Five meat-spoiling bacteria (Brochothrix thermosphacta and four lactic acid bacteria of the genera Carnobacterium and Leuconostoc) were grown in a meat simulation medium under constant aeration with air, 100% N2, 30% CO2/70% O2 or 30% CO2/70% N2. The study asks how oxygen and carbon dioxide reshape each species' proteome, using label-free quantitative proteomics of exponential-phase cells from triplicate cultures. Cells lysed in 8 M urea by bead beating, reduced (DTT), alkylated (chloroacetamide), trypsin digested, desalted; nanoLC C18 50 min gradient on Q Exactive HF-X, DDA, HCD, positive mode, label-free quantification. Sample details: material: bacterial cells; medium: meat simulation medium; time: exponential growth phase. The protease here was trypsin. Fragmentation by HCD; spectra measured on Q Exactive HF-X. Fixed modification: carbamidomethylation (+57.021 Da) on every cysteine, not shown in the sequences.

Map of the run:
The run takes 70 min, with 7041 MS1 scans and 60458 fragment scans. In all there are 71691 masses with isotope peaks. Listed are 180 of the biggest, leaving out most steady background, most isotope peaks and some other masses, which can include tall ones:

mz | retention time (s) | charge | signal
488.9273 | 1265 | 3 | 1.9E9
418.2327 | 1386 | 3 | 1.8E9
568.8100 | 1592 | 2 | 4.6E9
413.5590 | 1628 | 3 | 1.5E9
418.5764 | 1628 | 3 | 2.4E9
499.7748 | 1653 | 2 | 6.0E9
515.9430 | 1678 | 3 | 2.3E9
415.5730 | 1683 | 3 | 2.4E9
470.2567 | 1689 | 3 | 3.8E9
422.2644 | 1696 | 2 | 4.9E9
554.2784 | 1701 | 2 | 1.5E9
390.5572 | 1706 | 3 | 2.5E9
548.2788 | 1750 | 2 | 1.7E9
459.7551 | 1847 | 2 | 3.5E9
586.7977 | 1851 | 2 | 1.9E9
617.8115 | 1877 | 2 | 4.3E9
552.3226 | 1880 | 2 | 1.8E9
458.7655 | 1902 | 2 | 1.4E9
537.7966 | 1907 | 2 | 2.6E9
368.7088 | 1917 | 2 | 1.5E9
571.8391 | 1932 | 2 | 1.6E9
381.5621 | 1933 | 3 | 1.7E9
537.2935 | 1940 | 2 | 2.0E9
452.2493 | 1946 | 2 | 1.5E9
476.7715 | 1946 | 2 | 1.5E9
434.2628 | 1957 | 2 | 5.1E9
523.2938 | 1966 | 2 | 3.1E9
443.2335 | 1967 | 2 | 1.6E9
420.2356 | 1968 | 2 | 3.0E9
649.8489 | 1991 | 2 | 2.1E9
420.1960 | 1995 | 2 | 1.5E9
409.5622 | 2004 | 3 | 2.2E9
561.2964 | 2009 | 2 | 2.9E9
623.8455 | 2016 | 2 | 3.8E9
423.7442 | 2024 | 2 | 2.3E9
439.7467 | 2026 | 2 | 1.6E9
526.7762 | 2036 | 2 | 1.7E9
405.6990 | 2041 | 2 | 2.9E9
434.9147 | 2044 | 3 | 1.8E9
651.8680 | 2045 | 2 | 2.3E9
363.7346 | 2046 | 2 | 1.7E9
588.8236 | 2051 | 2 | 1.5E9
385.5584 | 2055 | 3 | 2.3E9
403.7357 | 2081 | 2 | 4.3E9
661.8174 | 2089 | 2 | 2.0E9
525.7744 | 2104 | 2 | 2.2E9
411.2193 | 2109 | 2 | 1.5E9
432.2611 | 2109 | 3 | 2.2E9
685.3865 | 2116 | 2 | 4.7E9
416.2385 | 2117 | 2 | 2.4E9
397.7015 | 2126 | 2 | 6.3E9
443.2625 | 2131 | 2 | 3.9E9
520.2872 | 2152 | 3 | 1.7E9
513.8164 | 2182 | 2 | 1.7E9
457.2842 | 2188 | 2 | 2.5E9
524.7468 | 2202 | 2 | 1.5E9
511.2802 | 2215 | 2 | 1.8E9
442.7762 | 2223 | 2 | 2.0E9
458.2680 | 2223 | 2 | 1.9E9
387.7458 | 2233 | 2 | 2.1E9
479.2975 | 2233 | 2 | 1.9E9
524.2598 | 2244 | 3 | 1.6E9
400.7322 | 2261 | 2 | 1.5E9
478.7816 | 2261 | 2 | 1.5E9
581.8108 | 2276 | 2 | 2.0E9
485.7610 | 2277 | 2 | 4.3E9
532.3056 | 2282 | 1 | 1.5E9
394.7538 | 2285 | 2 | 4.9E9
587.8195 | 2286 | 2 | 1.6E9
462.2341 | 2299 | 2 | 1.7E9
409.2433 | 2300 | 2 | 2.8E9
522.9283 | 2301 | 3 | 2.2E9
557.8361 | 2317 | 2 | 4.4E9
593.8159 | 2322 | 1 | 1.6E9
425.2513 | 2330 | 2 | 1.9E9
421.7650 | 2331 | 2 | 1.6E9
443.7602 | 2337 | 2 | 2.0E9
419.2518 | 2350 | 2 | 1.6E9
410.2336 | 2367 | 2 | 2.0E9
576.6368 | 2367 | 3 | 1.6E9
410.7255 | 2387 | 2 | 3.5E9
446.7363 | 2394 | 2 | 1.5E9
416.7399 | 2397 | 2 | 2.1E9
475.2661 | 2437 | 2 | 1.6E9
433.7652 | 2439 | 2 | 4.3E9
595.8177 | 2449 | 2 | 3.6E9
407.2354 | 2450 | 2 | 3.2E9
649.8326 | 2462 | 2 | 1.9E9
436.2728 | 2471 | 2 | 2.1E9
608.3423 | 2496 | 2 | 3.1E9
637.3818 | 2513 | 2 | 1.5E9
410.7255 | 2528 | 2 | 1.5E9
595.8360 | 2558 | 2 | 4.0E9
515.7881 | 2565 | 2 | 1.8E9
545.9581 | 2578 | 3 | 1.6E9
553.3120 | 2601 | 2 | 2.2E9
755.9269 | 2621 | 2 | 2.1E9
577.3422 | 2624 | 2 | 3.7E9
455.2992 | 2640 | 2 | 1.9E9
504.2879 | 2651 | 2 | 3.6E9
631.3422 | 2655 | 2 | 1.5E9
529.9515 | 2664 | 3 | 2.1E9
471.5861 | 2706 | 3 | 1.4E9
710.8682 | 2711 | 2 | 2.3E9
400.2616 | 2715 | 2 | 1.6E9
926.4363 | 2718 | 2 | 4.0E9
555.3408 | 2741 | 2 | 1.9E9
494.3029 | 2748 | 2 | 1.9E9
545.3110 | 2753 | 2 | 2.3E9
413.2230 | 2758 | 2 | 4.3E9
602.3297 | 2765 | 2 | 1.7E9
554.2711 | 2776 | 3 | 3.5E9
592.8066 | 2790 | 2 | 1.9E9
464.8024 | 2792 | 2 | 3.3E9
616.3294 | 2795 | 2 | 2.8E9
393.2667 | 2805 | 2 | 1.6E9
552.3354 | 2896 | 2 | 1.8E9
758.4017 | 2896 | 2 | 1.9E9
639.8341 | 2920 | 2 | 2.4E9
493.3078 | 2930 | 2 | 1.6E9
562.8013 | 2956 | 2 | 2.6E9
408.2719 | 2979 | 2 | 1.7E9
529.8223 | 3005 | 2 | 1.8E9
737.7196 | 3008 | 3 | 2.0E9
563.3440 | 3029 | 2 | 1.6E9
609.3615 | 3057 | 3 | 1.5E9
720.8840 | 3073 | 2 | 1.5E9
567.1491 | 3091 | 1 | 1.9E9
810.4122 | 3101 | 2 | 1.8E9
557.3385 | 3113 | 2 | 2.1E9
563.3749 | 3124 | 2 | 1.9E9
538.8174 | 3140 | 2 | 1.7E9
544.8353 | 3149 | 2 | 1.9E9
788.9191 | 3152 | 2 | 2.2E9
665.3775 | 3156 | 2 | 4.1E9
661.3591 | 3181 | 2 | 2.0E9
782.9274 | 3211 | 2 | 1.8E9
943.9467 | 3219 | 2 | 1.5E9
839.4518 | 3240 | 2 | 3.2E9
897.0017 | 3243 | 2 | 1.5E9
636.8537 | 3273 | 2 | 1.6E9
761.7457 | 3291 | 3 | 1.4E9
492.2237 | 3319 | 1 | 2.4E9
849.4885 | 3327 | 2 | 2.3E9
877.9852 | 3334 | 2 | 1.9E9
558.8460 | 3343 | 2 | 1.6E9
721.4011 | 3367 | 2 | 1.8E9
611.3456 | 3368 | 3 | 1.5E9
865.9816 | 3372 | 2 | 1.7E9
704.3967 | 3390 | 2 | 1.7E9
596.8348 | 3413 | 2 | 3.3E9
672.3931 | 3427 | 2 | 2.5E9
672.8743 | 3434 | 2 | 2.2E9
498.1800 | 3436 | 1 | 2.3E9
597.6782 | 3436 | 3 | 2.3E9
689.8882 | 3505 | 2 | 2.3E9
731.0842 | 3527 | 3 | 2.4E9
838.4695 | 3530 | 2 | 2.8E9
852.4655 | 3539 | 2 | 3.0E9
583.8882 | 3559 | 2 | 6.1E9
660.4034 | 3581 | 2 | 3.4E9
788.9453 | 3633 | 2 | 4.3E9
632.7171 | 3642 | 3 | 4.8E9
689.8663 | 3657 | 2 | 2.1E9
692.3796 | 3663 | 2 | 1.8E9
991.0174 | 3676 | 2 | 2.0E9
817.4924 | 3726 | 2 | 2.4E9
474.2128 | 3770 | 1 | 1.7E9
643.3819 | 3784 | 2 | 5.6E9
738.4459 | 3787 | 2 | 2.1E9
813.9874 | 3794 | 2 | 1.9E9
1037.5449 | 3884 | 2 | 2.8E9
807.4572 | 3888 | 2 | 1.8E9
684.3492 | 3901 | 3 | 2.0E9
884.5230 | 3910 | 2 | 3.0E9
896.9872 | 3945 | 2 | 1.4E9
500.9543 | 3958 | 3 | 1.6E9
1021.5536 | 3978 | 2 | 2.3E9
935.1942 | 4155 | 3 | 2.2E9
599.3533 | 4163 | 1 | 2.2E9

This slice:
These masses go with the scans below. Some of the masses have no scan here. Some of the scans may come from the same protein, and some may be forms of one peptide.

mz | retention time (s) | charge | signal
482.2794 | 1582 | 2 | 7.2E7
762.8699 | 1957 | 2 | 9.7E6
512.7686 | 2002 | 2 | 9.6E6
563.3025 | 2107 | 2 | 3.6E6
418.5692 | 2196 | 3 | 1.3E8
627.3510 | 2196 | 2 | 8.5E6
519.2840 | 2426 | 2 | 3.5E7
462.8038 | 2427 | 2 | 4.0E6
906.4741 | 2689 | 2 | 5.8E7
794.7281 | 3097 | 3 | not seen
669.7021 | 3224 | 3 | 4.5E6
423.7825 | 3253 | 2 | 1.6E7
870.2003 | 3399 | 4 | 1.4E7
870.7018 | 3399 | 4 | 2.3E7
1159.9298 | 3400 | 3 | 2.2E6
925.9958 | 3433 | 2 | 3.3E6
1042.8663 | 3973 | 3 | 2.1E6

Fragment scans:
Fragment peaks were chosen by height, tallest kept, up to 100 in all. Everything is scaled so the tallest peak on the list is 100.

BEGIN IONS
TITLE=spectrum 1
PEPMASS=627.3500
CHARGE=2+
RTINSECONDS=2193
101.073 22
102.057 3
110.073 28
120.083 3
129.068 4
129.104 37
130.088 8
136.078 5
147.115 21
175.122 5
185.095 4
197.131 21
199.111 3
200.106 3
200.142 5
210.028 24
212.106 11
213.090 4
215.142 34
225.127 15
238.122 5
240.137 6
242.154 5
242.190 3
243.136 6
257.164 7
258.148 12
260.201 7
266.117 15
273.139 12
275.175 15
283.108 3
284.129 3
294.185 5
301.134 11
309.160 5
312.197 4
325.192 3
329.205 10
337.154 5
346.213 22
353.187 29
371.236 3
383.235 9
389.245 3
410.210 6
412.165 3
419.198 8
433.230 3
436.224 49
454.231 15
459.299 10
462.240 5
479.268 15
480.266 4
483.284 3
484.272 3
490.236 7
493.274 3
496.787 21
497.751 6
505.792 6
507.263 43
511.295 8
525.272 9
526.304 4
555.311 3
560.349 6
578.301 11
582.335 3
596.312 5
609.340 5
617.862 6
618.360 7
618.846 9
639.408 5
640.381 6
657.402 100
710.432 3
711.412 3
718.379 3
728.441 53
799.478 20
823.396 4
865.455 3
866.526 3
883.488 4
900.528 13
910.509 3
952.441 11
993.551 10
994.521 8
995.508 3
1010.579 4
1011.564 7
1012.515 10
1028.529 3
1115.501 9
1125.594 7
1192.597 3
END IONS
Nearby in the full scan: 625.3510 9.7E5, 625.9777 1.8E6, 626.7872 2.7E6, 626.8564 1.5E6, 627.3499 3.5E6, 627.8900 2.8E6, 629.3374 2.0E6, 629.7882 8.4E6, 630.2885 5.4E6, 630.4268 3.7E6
Marked peaks: y1 (147.115); y2 (260.201); y3 (389.245); y4 (526.304); y8 (1012.515); y9 (1125.594); b2 (242.190); b3 (371.236); b7 (865.455); b7^2+ (433.230); b8^2+ (497.751); y1-18 (129.104); y1-17 (130.088); E immonium (102.057); H immonium (110.073)
Match: KLEDEIHELK
Confidence: 0.90

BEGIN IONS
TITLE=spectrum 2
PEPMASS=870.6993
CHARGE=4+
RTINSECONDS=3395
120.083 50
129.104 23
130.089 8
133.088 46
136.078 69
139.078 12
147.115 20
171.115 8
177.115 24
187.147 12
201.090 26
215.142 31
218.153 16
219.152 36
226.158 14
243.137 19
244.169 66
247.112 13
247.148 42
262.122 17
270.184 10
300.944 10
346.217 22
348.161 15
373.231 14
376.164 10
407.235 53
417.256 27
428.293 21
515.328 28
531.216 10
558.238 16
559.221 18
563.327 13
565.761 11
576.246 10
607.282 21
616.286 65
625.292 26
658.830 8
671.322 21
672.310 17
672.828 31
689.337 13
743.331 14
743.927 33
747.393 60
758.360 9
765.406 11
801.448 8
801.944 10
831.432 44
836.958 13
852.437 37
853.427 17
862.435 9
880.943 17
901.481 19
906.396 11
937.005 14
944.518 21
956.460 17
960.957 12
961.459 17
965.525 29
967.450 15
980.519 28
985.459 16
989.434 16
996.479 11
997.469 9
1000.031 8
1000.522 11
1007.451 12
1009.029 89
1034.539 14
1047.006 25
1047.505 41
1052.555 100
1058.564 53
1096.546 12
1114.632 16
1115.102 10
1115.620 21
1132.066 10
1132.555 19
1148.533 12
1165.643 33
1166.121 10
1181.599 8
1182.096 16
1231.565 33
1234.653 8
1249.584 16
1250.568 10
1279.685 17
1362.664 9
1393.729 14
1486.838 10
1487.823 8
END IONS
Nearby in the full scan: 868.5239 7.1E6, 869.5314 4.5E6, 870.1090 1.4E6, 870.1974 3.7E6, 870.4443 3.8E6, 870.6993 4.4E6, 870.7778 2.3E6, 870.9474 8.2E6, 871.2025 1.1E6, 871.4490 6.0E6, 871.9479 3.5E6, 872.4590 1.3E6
Marked peaks: y1 (147.115); y2 (218.153); y4 (428.293); y5 (515.328); y8 (831.432); y9 (944.518); y11 (1114.632); y14 (1486.838); y14^2+ (743.927); y15^2+ (801.448); y16^2+ (836.958); y17^2+ (901.481); y18^2+ (937.005); y19^2+ (980.519); y20^2+ (1009.029); y21^2+ (1058.564); y22^2+ (1115.102); b2 (243.137); b9 (985.459); b10 (1148.533); b11 (1249.584); b11^2+ (625.292); b12 (1362.664); b19^2+ (996.479); y1-18 (129.104); y1-17 (130.089); y20-18^2+ (1000.031); y20-17^2+ (1000.522); b9-18 (967.450); b10-18^2+ (565.761); b11-18 (1231.565); b11-18^2+ (616.286); b12-18^2+ (672.828); a2 (215.142); int(IVG) (270.184); int(PFK) (373.231); F immonium (120.083); Y immonium (136.078); y15^2+ 13C (801.944)
Match: ELPKGDDETYTIVGSAEADPFKGLISNDSPIAK as its M+2 isotope
Confidence: 0.99

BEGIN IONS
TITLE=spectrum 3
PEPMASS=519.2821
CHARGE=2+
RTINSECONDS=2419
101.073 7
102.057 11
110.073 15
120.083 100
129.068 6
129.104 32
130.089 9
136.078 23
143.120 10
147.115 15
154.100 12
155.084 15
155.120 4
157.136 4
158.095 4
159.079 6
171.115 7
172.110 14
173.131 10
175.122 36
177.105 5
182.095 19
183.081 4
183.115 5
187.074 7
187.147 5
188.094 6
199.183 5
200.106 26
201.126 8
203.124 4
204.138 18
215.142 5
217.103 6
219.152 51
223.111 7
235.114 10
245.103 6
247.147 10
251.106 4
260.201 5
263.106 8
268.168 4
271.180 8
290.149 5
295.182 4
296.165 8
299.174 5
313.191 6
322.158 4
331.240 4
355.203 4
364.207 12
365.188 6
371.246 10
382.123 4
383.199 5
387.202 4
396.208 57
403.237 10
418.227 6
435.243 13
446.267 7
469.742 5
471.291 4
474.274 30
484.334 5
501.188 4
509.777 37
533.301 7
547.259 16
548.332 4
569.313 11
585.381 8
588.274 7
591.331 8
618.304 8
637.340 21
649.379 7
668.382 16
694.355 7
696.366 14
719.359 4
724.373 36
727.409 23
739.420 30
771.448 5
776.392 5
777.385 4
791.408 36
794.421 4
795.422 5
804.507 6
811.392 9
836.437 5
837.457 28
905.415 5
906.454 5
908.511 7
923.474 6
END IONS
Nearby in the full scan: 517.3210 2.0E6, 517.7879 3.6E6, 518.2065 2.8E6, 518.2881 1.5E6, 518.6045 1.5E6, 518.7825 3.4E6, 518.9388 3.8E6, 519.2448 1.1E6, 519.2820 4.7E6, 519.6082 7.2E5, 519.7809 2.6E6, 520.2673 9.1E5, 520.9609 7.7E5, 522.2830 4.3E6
Marked peaks: y1 (175.122); y2 (290.149); y3 (403.237); y4 (474.274); y5 (637.340); y6 (724.373); y7 (837.457); b2 (200.106); b3 (313.191); y1-17 (158.095); b2-18 (182.095); b2-17 (183.081); b3-18 (295.182); b3-17 (296.165); b4-17 (383.199); a1 (101.073); a2 (172.110); precursor-18^2+ (509.777); Y immonium (136.078)
Match: QALSYALDR as its M+1 isotope
Confidence: 0.90
Runners-up: VFPM(+15.99)TLEGK, 0.05
Probable second peptide in the scan: RFNEATGETLLM(+15.99)R, 3+, precursor 518.60. Ions: y2 (322.158); b3 (418.227); y3 (435.243); y4 (548.332); b5 (618.304); y5 (649.379); b6 (719.359)

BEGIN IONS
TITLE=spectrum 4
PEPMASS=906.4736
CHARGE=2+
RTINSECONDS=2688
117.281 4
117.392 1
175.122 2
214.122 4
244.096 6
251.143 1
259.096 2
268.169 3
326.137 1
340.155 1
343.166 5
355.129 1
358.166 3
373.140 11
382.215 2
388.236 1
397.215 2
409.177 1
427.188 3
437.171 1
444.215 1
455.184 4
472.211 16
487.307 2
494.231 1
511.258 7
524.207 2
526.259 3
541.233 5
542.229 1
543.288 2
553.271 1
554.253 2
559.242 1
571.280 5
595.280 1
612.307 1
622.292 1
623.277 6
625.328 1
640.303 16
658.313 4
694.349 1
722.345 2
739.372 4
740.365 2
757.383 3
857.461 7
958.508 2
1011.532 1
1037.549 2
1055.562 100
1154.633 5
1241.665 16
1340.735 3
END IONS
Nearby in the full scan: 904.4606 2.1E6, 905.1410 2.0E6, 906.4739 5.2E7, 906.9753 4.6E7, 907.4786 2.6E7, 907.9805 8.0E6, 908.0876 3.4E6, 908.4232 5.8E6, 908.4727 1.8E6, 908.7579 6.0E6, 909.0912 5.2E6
Marked peaks: y1 (175.122); y3 (388.236); y4 (487.307); y8 (857.461); y9 (958.508); y10 (1055.562); y11 (1154.633); y12 (1241.665); y13 (1340.735); b2 (214.122); b3 (343.166); b4 (472.211); b5 (571.280); b6 (658.313); b7 (757.383); y10-18 (1037.549); b3-17 (326.137); b4-17 (455.184); b5-18 (553.271); b5-17 (554.253); b6-18 (640.303); b7-18 (739.372); a4 (444.215); a5 (543.288); int(NE) (244.096); int(EE) (259.096); int(EEV-18) (340.155); int(NEE-18) (355.129); int(EEV) (358.166); int(NEE) (373.140)
Match: VNEEVSVPTPSGEVNVR
Confidence: 0.99

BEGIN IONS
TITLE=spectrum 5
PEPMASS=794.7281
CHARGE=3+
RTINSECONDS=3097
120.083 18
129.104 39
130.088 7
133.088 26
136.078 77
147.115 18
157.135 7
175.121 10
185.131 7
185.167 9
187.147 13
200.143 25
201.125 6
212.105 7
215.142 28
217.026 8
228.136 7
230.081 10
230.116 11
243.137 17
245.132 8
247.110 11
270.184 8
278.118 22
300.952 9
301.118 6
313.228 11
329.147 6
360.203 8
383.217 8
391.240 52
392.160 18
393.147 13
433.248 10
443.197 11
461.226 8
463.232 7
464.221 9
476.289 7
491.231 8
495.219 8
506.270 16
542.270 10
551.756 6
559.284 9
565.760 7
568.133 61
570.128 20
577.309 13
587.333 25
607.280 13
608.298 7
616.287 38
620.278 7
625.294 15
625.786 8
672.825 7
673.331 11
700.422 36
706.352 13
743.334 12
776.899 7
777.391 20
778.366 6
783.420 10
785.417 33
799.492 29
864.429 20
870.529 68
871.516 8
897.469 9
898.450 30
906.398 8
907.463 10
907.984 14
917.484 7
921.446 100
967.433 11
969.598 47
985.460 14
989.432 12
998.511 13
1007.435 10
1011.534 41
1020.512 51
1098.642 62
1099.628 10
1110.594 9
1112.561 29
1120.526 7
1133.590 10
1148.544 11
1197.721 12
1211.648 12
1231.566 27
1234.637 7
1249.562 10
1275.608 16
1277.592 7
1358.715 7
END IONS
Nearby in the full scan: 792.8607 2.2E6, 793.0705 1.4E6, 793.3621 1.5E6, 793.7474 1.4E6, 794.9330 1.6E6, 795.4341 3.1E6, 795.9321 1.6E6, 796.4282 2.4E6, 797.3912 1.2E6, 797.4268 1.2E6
Marked peaks: y1 (147.115); y3 (391.240); y4 (506.270); y5 (577.309); y6 (706.352); y7 (777.391); y8 (864.429); y9 (921.446); y9^2+ (461.226); y10 (1020.512); y11 (1133.590); y12 (1234.637); b2 (243.137); b9 (985.460); b10 (1148.544); b11 (1249.562); b11^2+ (625.294); y1-18 (129.104); y1-17 (130.088); b10-18^2+ (565.760); b11-18 (1231.566); b11-18^2+ (616.287); b12-18^2+ (672.825); b12-17^2+ (673.331); a2 (215.142); a10 (1120.526); int(IVG) (270.184); int(ETYT) (495.219); F immonium (120.083); Y immonium (136.078)
Match: ELPKGDDETYTIVGSAEADPFK
Confidence: 0.99

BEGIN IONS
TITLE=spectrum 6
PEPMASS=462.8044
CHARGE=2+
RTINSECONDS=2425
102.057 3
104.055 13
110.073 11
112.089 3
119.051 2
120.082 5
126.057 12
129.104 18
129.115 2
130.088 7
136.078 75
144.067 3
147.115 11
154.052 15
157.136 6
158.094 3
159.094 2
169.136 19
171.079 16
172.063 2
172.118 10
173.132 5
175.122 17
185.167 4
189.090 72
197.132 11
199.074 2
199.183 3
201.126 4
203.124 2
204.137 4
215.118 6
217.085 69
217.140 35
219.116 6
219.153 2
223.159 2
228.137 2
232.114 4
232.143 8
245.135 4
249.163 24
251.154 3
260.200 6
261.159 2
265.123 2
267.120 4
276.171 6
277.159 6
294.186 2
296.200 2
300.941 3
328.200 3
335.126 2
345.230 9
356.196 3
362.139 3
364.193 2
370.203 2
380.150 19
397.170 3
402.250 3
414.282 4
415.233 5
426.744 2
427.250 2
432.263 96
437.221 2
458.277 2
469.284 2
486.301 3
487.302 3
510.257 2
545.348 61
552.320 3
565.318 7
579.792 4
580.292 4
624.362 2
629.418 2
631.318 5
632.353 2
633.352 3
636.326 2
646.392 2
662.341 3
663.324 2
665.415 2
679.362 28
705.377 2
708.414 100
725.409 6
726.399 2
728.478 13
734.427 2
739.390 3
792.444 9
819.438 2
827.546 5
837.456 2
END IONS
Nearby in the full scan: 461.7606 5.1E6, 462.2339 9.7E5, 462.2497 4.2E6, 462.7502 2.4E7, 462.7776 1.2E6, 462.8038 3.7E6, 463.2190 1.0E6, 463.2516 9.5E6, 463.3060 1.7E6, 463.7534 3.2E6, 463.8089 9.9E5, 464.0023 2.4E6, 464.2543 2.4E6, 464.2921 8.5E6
Marked peaks: y1 (147.115); y2 (260.200); y5 (629.418); y6 (728.478); y7 (827.546); y7^2+ (414.282); b2 (197.132); b3 (296.200); b5 (552.320); b6 (665.415); y1-18 (129.104); y1-17 (130.088); a2 (169.136)
Match: PVVQQIIK
Confidence: 0.65

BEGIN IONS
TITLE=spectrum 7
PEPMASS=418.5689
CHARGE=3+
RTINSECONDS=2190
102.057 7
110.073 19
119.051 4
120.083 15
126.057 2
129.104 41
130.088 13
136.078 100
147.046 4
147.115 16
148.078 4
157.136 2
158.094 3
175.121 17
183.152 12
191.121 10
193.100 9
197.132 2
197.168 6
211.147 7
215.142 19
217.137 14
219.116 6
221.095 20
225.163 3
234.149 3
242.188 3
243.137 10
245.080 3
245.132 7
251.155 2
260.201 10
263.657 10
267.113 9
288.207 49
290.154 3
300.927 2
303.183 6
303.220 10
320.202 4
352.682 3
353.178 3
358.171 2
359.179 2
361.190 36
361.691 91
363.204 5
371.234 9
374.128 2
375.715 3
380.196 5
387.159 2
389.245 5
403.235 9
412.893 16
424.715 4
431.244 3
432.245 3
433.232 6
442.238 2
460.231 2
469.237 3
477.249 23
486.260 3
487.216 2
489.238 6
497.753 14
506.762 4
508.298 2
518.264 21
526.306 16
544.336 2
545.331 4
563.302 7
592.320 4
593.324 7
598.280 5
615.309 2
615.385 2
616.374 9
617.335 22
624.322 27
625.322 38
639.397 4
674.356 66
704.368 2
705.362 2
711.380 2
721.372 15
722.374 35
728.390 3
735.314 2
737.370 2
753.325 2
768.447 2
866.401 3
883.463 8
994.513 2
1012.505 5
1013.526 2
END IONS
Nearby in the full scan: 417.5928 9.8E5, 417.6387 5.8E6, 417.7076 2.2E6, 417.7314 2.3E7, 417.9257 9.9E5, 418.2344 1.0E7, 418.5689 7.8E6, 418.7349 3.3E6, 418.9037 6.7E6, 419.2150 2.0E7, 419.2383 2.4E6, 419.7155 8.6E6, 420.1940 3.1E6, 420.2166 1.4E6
Same neutral mass as scan 1, at another charge and at about the same time. Recurring here: scan 1's b3, b7^2+, b8^2+, y1, y2, y3, y4 and y8.
Marked peaks: y1 (147.115); y2 (260.201); y3 (389.245); y4 (526.306); y4^2+ (263.657); y5 (639.397); y5^2+ (320.202); y7 (883.463); y7^2+ (442.238); y8 (1012.505); y8^2+ (506.762); y9^2+ (563.302); b2 (242.188); b3 (371.234); b4 (486.260); b5 (615.309); b6 (728.390); b7^2+ (433.232); b8^2+ (497.753); y1-18 (129.104); y1-17 (130.088); y4-18 (508.298); y6-18^2+ (375.715); b2-17 (225.163); b4-17 (469.237); b5-17 (598.280); b7-17^2+ (424.715); b8-17^2+ (489.238); precursor-17^3+ (412.893); E immonium (102.057); H immonium (110.073)
Match: KLEDEIHELK
Confidence: 0.99
Probable second peptide in the scan: YGVDDIR, 2+, precursor 419.21. Ions: y1 (175.121); b2 (221.095); y2 (288.207); y3 (403.235); y4 (518.264); y5 (617.335); y6 (674.356)

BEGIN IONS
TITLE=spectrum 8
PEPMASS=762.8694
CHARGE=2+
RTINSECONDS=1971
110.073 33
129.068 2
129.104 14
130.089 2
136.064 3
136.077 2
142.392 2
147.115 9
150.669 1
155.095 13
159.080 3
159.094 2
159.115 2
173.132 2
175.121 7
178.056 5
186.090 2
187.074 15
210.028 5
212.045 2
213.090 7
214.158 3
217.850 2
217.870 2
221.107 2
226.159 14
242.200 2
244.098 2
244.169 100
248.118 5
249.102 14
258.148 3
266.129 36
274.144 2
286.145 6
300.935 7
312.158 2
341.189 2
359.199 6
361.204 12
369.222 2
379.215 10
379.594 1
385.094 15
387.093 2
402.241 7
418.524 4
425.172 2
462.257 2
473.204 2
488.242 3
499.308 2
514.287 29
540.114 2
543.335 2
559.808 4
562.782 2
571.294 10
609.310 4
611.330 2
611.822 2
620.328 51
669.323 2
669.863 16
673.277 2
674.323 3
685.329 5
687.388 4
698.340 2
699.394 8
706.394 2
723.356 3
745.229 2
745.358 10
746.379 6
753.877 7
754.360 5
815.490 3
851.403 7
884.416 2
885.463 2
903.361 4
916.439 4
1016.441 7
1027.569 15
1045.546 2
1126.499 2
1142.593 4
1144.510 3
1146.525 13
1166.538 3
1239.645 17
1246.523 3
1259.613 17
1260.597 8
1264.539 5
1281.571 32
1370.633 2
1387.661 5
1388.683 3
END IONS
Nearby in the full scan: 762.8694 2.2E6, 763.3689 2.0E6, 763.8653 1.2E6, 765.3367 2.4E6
Marked peaks: y1 (147.115); y2 (244.169); y3 (359.199); y4 (488.242); y5 (674.323); y7 (916.439); y9 (1146.525); y10 (1259.613); y11 (1387.661); b2 (266.129); b3 (379.215); b5 (609.310); b6 (723.356); b7 (851.403); b9 (1166.538); b10 (1281.571); y1-18 (129.104); y1-17 (130.089); y2-18 (226.159); y3-18 (341.189); y11-17 (1370.633); y11-18^2+ (685.329); b2-18 (248.118); b2-17 (249.102); b3-18 (361.204); b4-18 (462.257); b10-17 (1264.539); precursor-17^2+ (754.360); int(DP) (213.090); int(EN) (244.098); int(TENQ) (473.204); H immonium (110.073); W immonium (159.094)
Match: HQITENQWEDPK
Confidence: 0.99
Probable second peptide in the scan: GEVPDPDKTSNPIR, 2+, precursor 762.90. Ions: y1 (175.121); b2 (187.074); b3 (286.145); y4 (499.308); y6 (687.388); y7 (815.490); y9 (1027.569); y10 (1142.593); y11 (1239.645)

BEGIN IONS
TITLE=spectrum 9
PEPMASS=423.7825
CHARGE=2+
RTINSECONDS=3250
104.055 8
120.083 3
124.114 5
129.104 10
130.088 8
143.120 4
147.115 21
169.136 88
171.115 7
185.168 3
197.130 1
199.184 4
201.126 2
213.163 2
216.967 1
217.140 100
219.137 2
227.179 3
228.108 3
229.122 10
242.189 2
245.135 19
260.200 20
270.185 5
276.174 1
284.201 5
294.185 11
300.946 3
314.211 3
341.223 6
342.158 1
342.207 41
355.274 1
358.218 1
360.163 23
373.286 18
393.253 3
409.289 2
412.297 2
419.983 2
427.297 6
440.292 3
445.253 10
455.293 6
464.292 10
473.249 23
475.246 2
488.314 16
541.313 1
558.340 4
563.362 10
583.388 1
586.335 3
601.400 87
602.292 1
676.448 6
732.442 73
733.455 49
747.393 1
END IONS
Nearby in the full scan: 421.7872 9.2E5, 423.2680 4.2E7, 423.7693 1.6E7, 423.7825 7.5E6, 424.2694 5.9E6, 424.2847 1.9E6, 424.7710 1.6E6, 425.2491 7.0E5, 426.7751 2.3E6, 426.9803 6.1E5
Marked peaks: y1 (147.115); y2 (294.185); y3 (393.253); y4 (464.292); y5 (563.362); y6 (676.448); b2 (171.115); b3 (284.201); y1-18 (129.104); y1-17 (130.088); y2-18 (276.174); a2 (143.120); F immonium (120.083)
Match: LGLVAVFK
Confidence: 0.99
Probable second peptide in the scan: IMLDLIK, 2+, precursor 423.27. Ions: b2 (245.135); y2 (260.200); b3 (358.218); y3 (373.286); b4 (473.249); y4 (488.314); b5 (586.335); y5 (601.400); y6 (732.442)

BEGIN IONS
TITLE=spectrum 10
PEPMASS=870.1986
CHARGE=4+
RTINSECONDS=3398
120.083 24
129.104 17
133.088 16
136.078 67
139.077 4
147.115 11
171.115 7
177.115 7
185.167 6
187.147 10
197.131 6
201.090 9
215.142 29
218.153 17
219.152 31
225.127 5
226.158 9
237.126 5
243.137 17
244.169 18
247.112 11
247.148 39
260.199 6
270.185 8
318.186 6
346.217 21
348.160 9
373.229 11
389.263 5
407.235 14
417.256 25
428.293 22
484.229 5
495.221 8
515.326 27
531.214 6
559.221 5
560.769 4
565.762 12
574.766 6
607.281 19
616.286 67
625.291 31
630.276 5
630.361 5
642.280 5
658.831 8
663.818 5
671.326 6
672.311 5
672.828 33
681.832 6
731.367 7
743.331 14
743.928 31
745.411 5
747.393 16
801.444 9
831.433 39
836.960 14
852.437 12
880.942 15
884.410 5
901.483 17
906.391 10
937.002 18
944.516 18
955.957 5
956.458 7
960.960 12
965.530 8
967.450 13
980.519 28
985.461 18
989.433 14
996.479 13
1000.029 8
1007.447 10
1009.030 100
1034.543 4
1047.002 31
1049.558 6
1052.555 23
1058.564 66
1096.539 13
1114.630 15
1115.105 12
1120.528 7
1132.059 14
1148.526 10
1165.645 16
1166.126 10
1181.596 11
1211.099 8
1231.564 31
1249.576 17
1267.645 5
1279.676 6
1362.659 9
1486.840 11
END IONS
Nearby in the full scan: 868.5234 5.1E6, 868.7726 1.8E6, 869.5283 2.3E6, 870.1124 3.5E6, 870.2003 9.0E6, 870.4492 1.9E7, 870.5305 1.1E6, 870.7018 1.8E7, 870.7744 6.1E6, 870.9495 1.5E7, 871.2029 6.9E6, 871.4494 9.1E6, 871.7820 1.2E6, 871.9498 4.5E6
Compared with scan 5, this peptide measures about 1095.60 Da heavier. Recurring here: that scan's b2, b9, b10, b11, b11^2+ and y1. Moved by the same mass, divided by the ion's charge: that scan's y3 to 1486.840 (y14 here), y9^2+ to 1009.030 (y20^2+ here).
Marked peaks: y1 (147.115); y2 (218.153); y4 (428.293); y5 (515.326); y8 (831.433); y9 (944.516); y11 (1114.630); y14 (1486.840); y14^2+ (743.928); y15^2+ (801.444); y16^2+ (836.960); y17^2+ (901.483); y18^2+ (937.002); y19^2+ (980.519); y20^2+ (1009.030); y21^2+ (1058.564); y22^2+ (1115.105); b2 (243.137); b8 (884.410); b9 (985.461); b10 (1148.526); b10^2+ (574.766); b11 (1249.576); b11^2+ (625.291); b12 (1362.659); b12^2+ (681.832); b13^2+ (731.367); b19^2+ (996.479); b23^2+ (1211.099); b24^2+ (1267.645); y1-18 (129.104); y20-18^2+ (1000.029); y21-18^2+ (1049.558); b2-18 (225.127); b9-18 (967.450); b9-18^2+ (484.229); b10-18^2+ (565.762); b11-18 (1231.564); b11-18^2+ (616.286); b12-18^2+ (672.828); a2 (215.142); a10 (1120.528); int(GL) (171.115); int(AE) (201.090); int(PK) (226.158); int(IVG) (270.185); int(PFK) (373.229); int(PKGDDE) (642.280); F immonium (120.083); Y immonium (136.078)
Match: ELPKGDDETYTIVGSAEADPFKGLISNDSPIAK
Confidence: 0.99

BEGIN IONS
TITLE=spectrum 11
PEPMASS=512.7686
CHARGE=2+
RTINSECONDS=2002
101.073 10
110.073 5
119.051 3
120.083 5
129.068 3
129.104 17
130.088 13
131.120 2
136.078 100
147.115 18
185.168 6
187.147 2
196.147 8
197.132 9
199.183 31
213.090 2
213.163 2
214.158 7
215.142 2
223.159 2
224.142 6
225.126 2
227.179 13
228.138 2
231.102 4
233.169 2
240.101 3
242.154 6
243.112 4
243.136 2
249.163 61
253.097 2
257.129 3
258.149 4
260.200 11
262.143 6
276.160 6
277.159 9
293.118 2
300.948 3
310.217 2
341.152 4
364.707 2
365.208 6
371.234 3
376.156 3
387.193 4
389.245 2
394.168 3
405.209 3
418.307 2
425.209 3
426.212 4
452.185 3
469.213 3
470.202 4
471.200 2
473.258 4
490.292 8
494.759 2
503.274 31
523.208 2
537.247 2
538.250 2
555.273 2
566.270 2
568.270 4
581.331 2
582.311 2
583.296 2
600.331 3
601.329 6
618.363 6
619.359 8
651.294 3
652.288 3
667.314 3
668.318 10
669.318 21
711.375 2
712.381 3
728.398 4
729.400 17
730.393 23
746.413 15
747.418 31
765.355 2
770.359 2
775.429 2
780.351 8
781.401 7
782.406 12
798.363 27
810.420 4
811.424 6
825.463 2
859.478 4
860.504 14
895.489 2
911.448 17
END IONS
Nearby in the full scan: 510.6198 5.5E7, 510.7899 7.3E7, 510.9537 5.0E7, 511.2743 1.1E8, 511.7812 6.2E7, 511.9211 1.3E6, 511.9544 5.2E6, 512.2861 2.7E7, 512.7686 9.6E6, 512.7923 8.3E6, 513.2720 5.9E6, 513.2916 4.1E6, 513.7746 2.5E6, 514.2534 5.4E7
Marked peaks: y1 (147.115); y2 (276.160); y4 (568.270); y5 (669.318); y6 (798.363); y7 (911.448); b2 (227.179); y1-18 (129.104); y1-17 (130.088); y2-18 (258.149); y3-18 (387.193); y5-17 (652.288); y6-18 (780.351); a2 (199.183); int(ETY-18) (376.156); int(ETY) (394.168); int(ETYE) (523.208); Y immonium (136.078)
Match: ILETYEEK
Confidence: 0.90

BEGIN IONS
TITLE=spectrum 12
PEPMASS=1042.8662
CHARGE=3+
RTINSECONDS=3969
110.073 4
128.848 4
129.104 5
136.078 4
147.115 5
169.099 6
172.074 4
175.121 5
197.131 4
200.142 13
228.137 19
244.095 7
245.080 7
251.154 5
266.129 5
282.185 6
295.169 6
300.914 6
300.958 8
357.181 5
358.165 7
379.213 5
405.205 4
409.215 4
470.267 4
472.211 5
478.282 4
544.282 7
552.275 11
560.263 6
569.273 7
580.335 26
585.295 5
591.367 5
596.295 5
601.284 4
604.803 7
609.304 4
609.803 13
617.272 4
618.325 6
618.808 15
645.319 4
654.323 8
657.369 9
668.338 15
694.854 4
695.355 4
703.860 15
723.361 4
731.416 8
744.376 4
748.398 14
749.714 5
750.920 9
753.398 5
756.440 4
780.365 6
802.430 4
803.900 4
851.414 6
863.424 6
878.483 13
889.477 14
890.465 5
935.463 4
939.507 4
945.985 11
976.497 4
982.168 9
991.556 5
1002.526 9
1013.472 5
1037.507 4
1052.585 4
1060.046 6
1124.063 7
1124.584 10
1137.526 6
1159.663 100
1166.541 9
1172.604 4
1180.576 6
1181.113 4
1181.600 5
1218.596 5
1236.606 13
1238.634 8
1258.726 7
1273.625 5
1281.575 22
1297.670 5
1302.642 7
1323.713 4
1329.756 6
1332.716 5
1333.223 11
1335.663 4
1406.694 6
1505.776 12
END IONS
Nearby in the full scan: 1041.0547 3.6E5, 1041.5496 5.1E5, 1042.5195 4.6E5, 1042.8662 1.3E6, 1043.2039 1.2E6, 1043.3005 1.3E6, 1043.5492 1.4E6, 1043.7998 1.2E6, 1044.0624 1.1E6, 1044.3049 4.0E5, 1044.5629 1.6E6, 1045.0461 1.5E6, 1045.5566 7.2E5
Marked peaks: y2 (295.169); y3 (409.215); y10 (1236.606); b2 (266.129); b3 (379.213); b5 (609.304); b6 (723.361); b7 (851.414); b8 (1037.507); b9 (1166.541); b10 (1281.575); b16^2+ (945.985); b17^2+ (1002.526); b18^2+ (1060.046); b19^2+ (1124.584); b20^2+ (1181.113); b21^2+ (1238.634); y10-18 (1218.596); b20-17^2+ (1172.604); a6 (695.355); H immonium (110.073); Y immonium (136.078)
Match: HQITENQWEDPKVTALLN(+0.98)ELDEINLY
Confidence: 0.45
Runners-up: HQITENQWEDPKVTALLNELDEINLY as its M+1 isotope, 0.40

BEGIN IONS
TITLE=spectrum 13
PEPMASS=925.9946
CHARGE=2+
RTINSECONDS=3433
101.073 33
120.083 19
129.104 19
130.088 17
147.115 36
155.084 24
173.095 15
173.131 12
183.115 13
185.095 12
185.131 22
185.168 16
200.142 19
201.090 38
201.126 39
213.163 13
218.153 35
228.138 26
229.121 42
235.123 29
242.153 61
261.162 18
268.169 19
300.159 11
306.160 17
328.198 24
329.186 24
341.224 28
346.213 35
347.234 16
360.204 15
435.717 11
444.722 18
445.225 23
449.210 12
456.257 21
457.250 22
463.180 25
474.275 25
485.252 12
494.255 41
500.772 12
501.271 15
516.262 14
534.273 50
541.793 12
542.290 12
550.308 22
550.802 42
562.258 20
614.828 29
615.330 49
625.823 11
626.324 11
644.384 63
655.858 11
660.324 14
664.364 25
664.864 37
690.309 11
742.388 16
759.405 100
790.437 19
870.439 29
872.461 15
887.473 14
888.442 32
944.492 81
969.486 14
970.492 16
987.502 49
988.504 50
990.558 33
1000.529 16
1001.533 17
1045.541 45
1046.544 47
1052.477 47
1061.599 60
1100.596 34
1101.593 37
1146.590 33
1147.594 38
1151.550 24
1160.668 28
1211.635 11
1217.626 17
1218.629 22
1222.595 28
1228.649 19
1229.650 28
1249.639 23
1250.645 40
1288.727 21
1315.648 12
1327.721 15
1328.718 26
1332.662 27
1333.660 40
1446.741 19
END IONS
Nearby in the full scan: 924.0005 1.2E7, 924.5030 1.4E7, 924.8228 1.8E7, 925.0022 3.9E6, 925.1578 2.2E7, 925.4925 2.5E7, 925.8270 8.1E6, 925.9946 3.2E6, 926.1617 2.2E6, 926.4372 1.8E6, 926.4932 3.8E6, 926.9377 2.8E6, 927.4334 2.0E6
Marked peaks: y1 (147.115); y3 (347.234); y7 (790.437); y9 (990.558); y10 (1061.599); y11 (1160.668); y12 (1288.727); b2 (201.090); b5 (562.258); y1-18 (129.104); y1-17 (130.088); a2 (173.095); Q immonium (101.073); F immonium (120.083)
Match: AEFDVQVASLTNDITVK as its M+1 isotope
Confidence: 0.90

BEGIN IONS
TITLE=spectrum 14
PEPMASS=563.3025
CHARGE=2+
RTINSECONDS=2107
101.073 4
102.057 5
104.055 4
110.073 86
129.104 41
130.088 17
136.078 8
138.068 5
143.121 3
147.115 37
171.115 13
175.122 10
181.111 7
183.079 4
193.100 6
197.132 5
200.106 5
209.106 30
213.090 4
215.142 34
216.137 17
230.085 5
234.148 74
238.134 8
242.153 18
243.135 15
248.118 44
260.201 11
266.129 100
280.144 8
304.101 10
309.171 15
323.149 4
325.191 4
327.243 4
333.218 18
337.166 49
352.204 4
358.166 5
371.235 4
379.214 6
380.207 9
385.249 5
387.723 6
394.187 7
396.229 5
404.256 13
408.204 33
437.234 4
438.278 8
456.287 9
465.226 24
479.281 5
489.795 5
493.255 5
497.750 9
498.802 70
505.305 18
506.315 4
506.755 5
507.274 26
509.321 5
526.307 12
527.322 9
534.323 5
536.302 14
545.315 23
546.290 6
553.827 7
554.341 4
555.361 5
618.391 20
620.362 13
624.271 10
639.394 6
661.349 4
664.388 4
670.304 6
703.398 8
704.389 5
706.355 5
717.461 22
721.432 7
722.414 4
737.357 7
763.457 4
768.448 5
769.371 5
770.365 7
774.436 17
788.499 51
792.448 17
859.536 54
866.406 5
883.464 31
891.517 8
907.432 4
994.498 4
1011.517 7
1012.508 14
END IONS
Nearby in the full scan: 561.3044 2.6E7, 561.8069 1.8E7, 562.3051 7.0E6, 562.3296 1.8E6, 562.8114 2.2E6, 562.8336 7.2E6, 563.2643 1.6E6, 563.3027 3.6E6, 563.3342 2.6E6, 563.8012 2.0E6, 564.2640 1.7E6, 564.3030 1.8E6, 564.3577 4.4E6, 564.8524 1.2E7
Relative to scan 7, this peptide measures about 128.09 Da lighter. Recurring here: scan 7's y1, y2, y4, y5, y7, y8 and y8^2+. Shifted by that mass: that scan's b3 to 243.135 (b2 here), b4 to 358.166 (b3 here).
Marked peaks: y1 (147.115); y2 (260.201); y4 (526.307); y5 (639.394); y7 (883.464); y8 (1012.508); y8^2+ (506.755); b2 (243.135); b3 (358.166); b6 (737.357); b7 (866.406); y1-18 (129.104); y1-17 (130.088); y3-18 (371.235); y8-18 (994.498); y8-18^2+ (497.750); a2 (215.142); E immonium (102.057); H immonium (110.073)
Match: LEDEIHELK
Confidence: 0.99

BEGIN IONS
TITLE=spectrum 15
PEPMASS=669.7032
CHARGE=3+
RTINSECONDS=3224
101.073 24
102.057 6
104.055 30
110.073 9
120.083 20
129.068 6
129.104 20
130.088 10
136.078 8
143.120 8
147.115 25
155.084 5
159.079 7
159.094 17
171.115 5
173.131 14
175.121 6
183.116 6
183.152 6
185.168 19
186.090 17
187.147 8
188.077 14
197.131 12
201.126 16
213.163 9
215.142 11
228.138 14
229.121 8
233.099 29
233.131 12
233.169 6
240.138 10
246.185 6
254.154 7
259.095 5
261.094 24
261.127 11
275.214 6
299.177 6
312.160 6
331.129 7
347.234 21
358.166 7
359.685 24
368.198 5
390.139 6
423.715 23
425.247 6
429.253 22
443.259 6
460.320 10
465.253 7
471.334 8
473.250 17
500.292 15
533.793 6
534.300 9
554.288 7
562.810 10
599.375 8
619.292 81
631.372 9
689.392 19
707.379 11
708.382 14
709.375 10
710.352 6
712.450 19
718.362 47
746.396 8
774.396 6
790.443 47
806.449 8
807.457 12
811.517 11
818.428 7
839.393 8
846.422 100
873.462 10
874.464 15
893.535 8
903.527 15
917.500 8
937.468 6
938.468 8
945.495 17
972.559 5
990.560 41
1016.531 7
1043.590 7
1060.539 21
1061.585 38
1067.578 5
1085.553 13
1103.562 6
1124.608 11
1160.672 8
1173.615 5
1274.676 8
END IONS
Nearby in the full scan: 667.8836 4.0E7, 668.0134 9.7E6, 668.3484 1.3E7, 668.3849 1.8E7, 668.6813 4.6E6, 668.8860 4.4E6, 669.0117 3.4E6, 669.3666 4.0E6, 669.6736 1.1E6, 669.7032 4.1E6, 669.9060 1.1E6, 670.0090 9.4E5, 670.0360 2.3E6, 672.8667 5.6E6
Marked peaks: y1 (147.115); y2 (246.185); y3 (347.234); y4 (460.320); y6 (689.392); y7 (790.443); y8 (903.527); y9 (990.560); y11 (1160.672); b5 (619.292); b6 (718.362); b6^2+ (359.685); b7 (846.422); b7^2+ (423.715); b8 (945.495); b8^2+ (473.250); b9 (1016.531); b10 (1103.562); y1-18 (129.104); y1-17 (130.088); y8-18^2+ (443.259); y9-18 (972.559); y10-18 (1043.590); b10-18 (1085.553); a7 (818.428); a8 (917.500); int(VA-28) (143.120); int(AS) (159.079); int(VA) (171.115); int(SL-28) (173.131); int(SL-18) (183.116); int(LT-28) (187.147); int(LT-18) (197.131); int(SL) (201.126); int(LT) (215.142); int(VQ) (228.138); int(DI) (229.121); int(QVA) (299.177); int(TND) (331.129); Q immonium (101.073); E immonium (102.057); F immonium (120.083)
Match: RAEFDVQVASLTNDITVK as its M+1 isotope
Confidence: 0.99

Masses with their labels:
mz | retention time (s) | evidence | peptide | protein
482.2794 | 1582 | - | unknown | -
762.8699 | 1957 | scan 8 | HQITENQWEDPK | ylxM
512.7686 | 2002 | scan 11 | ILETYEEK | ylxM
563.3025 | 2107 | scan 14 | LEDEIHELK | greA
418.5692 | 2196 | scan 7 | KLEDEIHELK | greA
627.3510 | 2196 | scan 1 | KLEDEIHELK | greA
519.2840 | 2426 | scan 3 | QALSYALDR as its M+1 isotope | -
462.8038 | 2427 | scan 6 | PVVQQIIK (uncertain) | DJ-1 family protein (A0A1D2LN42), if the peptide is right
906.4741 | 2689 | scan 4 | VNEEVSVPTPSGEVNVR | greA
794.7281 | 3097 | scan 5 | ELPKGDDETYTIVGSAEADPFK | greA
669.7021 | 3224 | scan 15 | RAEFDVQVASLTNDITVK as its M+1 isotope | DJ-1 family protein (A0A1D2LN42)
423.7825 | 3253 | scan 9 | LGLVAVFK | ylxM
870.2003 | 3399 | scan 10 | ELPKGDDETYTIVGSAEADPFKGLISNDSPIAK | greA
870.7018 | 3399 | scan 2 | ELPKGDDETYTIVGSAEADPFKGLISNDSPIAK as its M+2 isotope | greA
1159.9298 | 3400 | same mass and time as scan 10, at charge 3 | ELPKGDDETYTIVGSAEADPFKGLISNDSPIAK | greA
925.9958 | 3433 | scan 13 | AEFDVQVASLTNDITVK as its M+1 isotope | DJ-1 family protein (A0A1D2LN42)
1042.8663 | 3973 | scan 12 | HQITENQWEDPKVTALLN(+0.98)ELDEINLY (uncertain) | ylxM

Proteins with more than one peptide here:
- Scans 1, 2, 4, 5, 7, 10 and 14: 5 peptides of Transcription elongation factor GreA (greA, A0A1D2L036). These scans cover residues 29-38, 111-143 and 150-166 of its 172 residues.
- Scans 8, 9, 11 and 12: 4 peptides of UPF0122 protein BTBSAS_80082 (ylxM, A0A1D2K7J0). These scans cover residues 61-76 and 87-112 of its 112 residues.
- Scans 13 and 15: 2 peptides of DJ-1 family protein (BTBSAS_160024, A0A1D2LN42). These scans cover residues 26-43 of its 182 residues. Scan 6 may belong here too.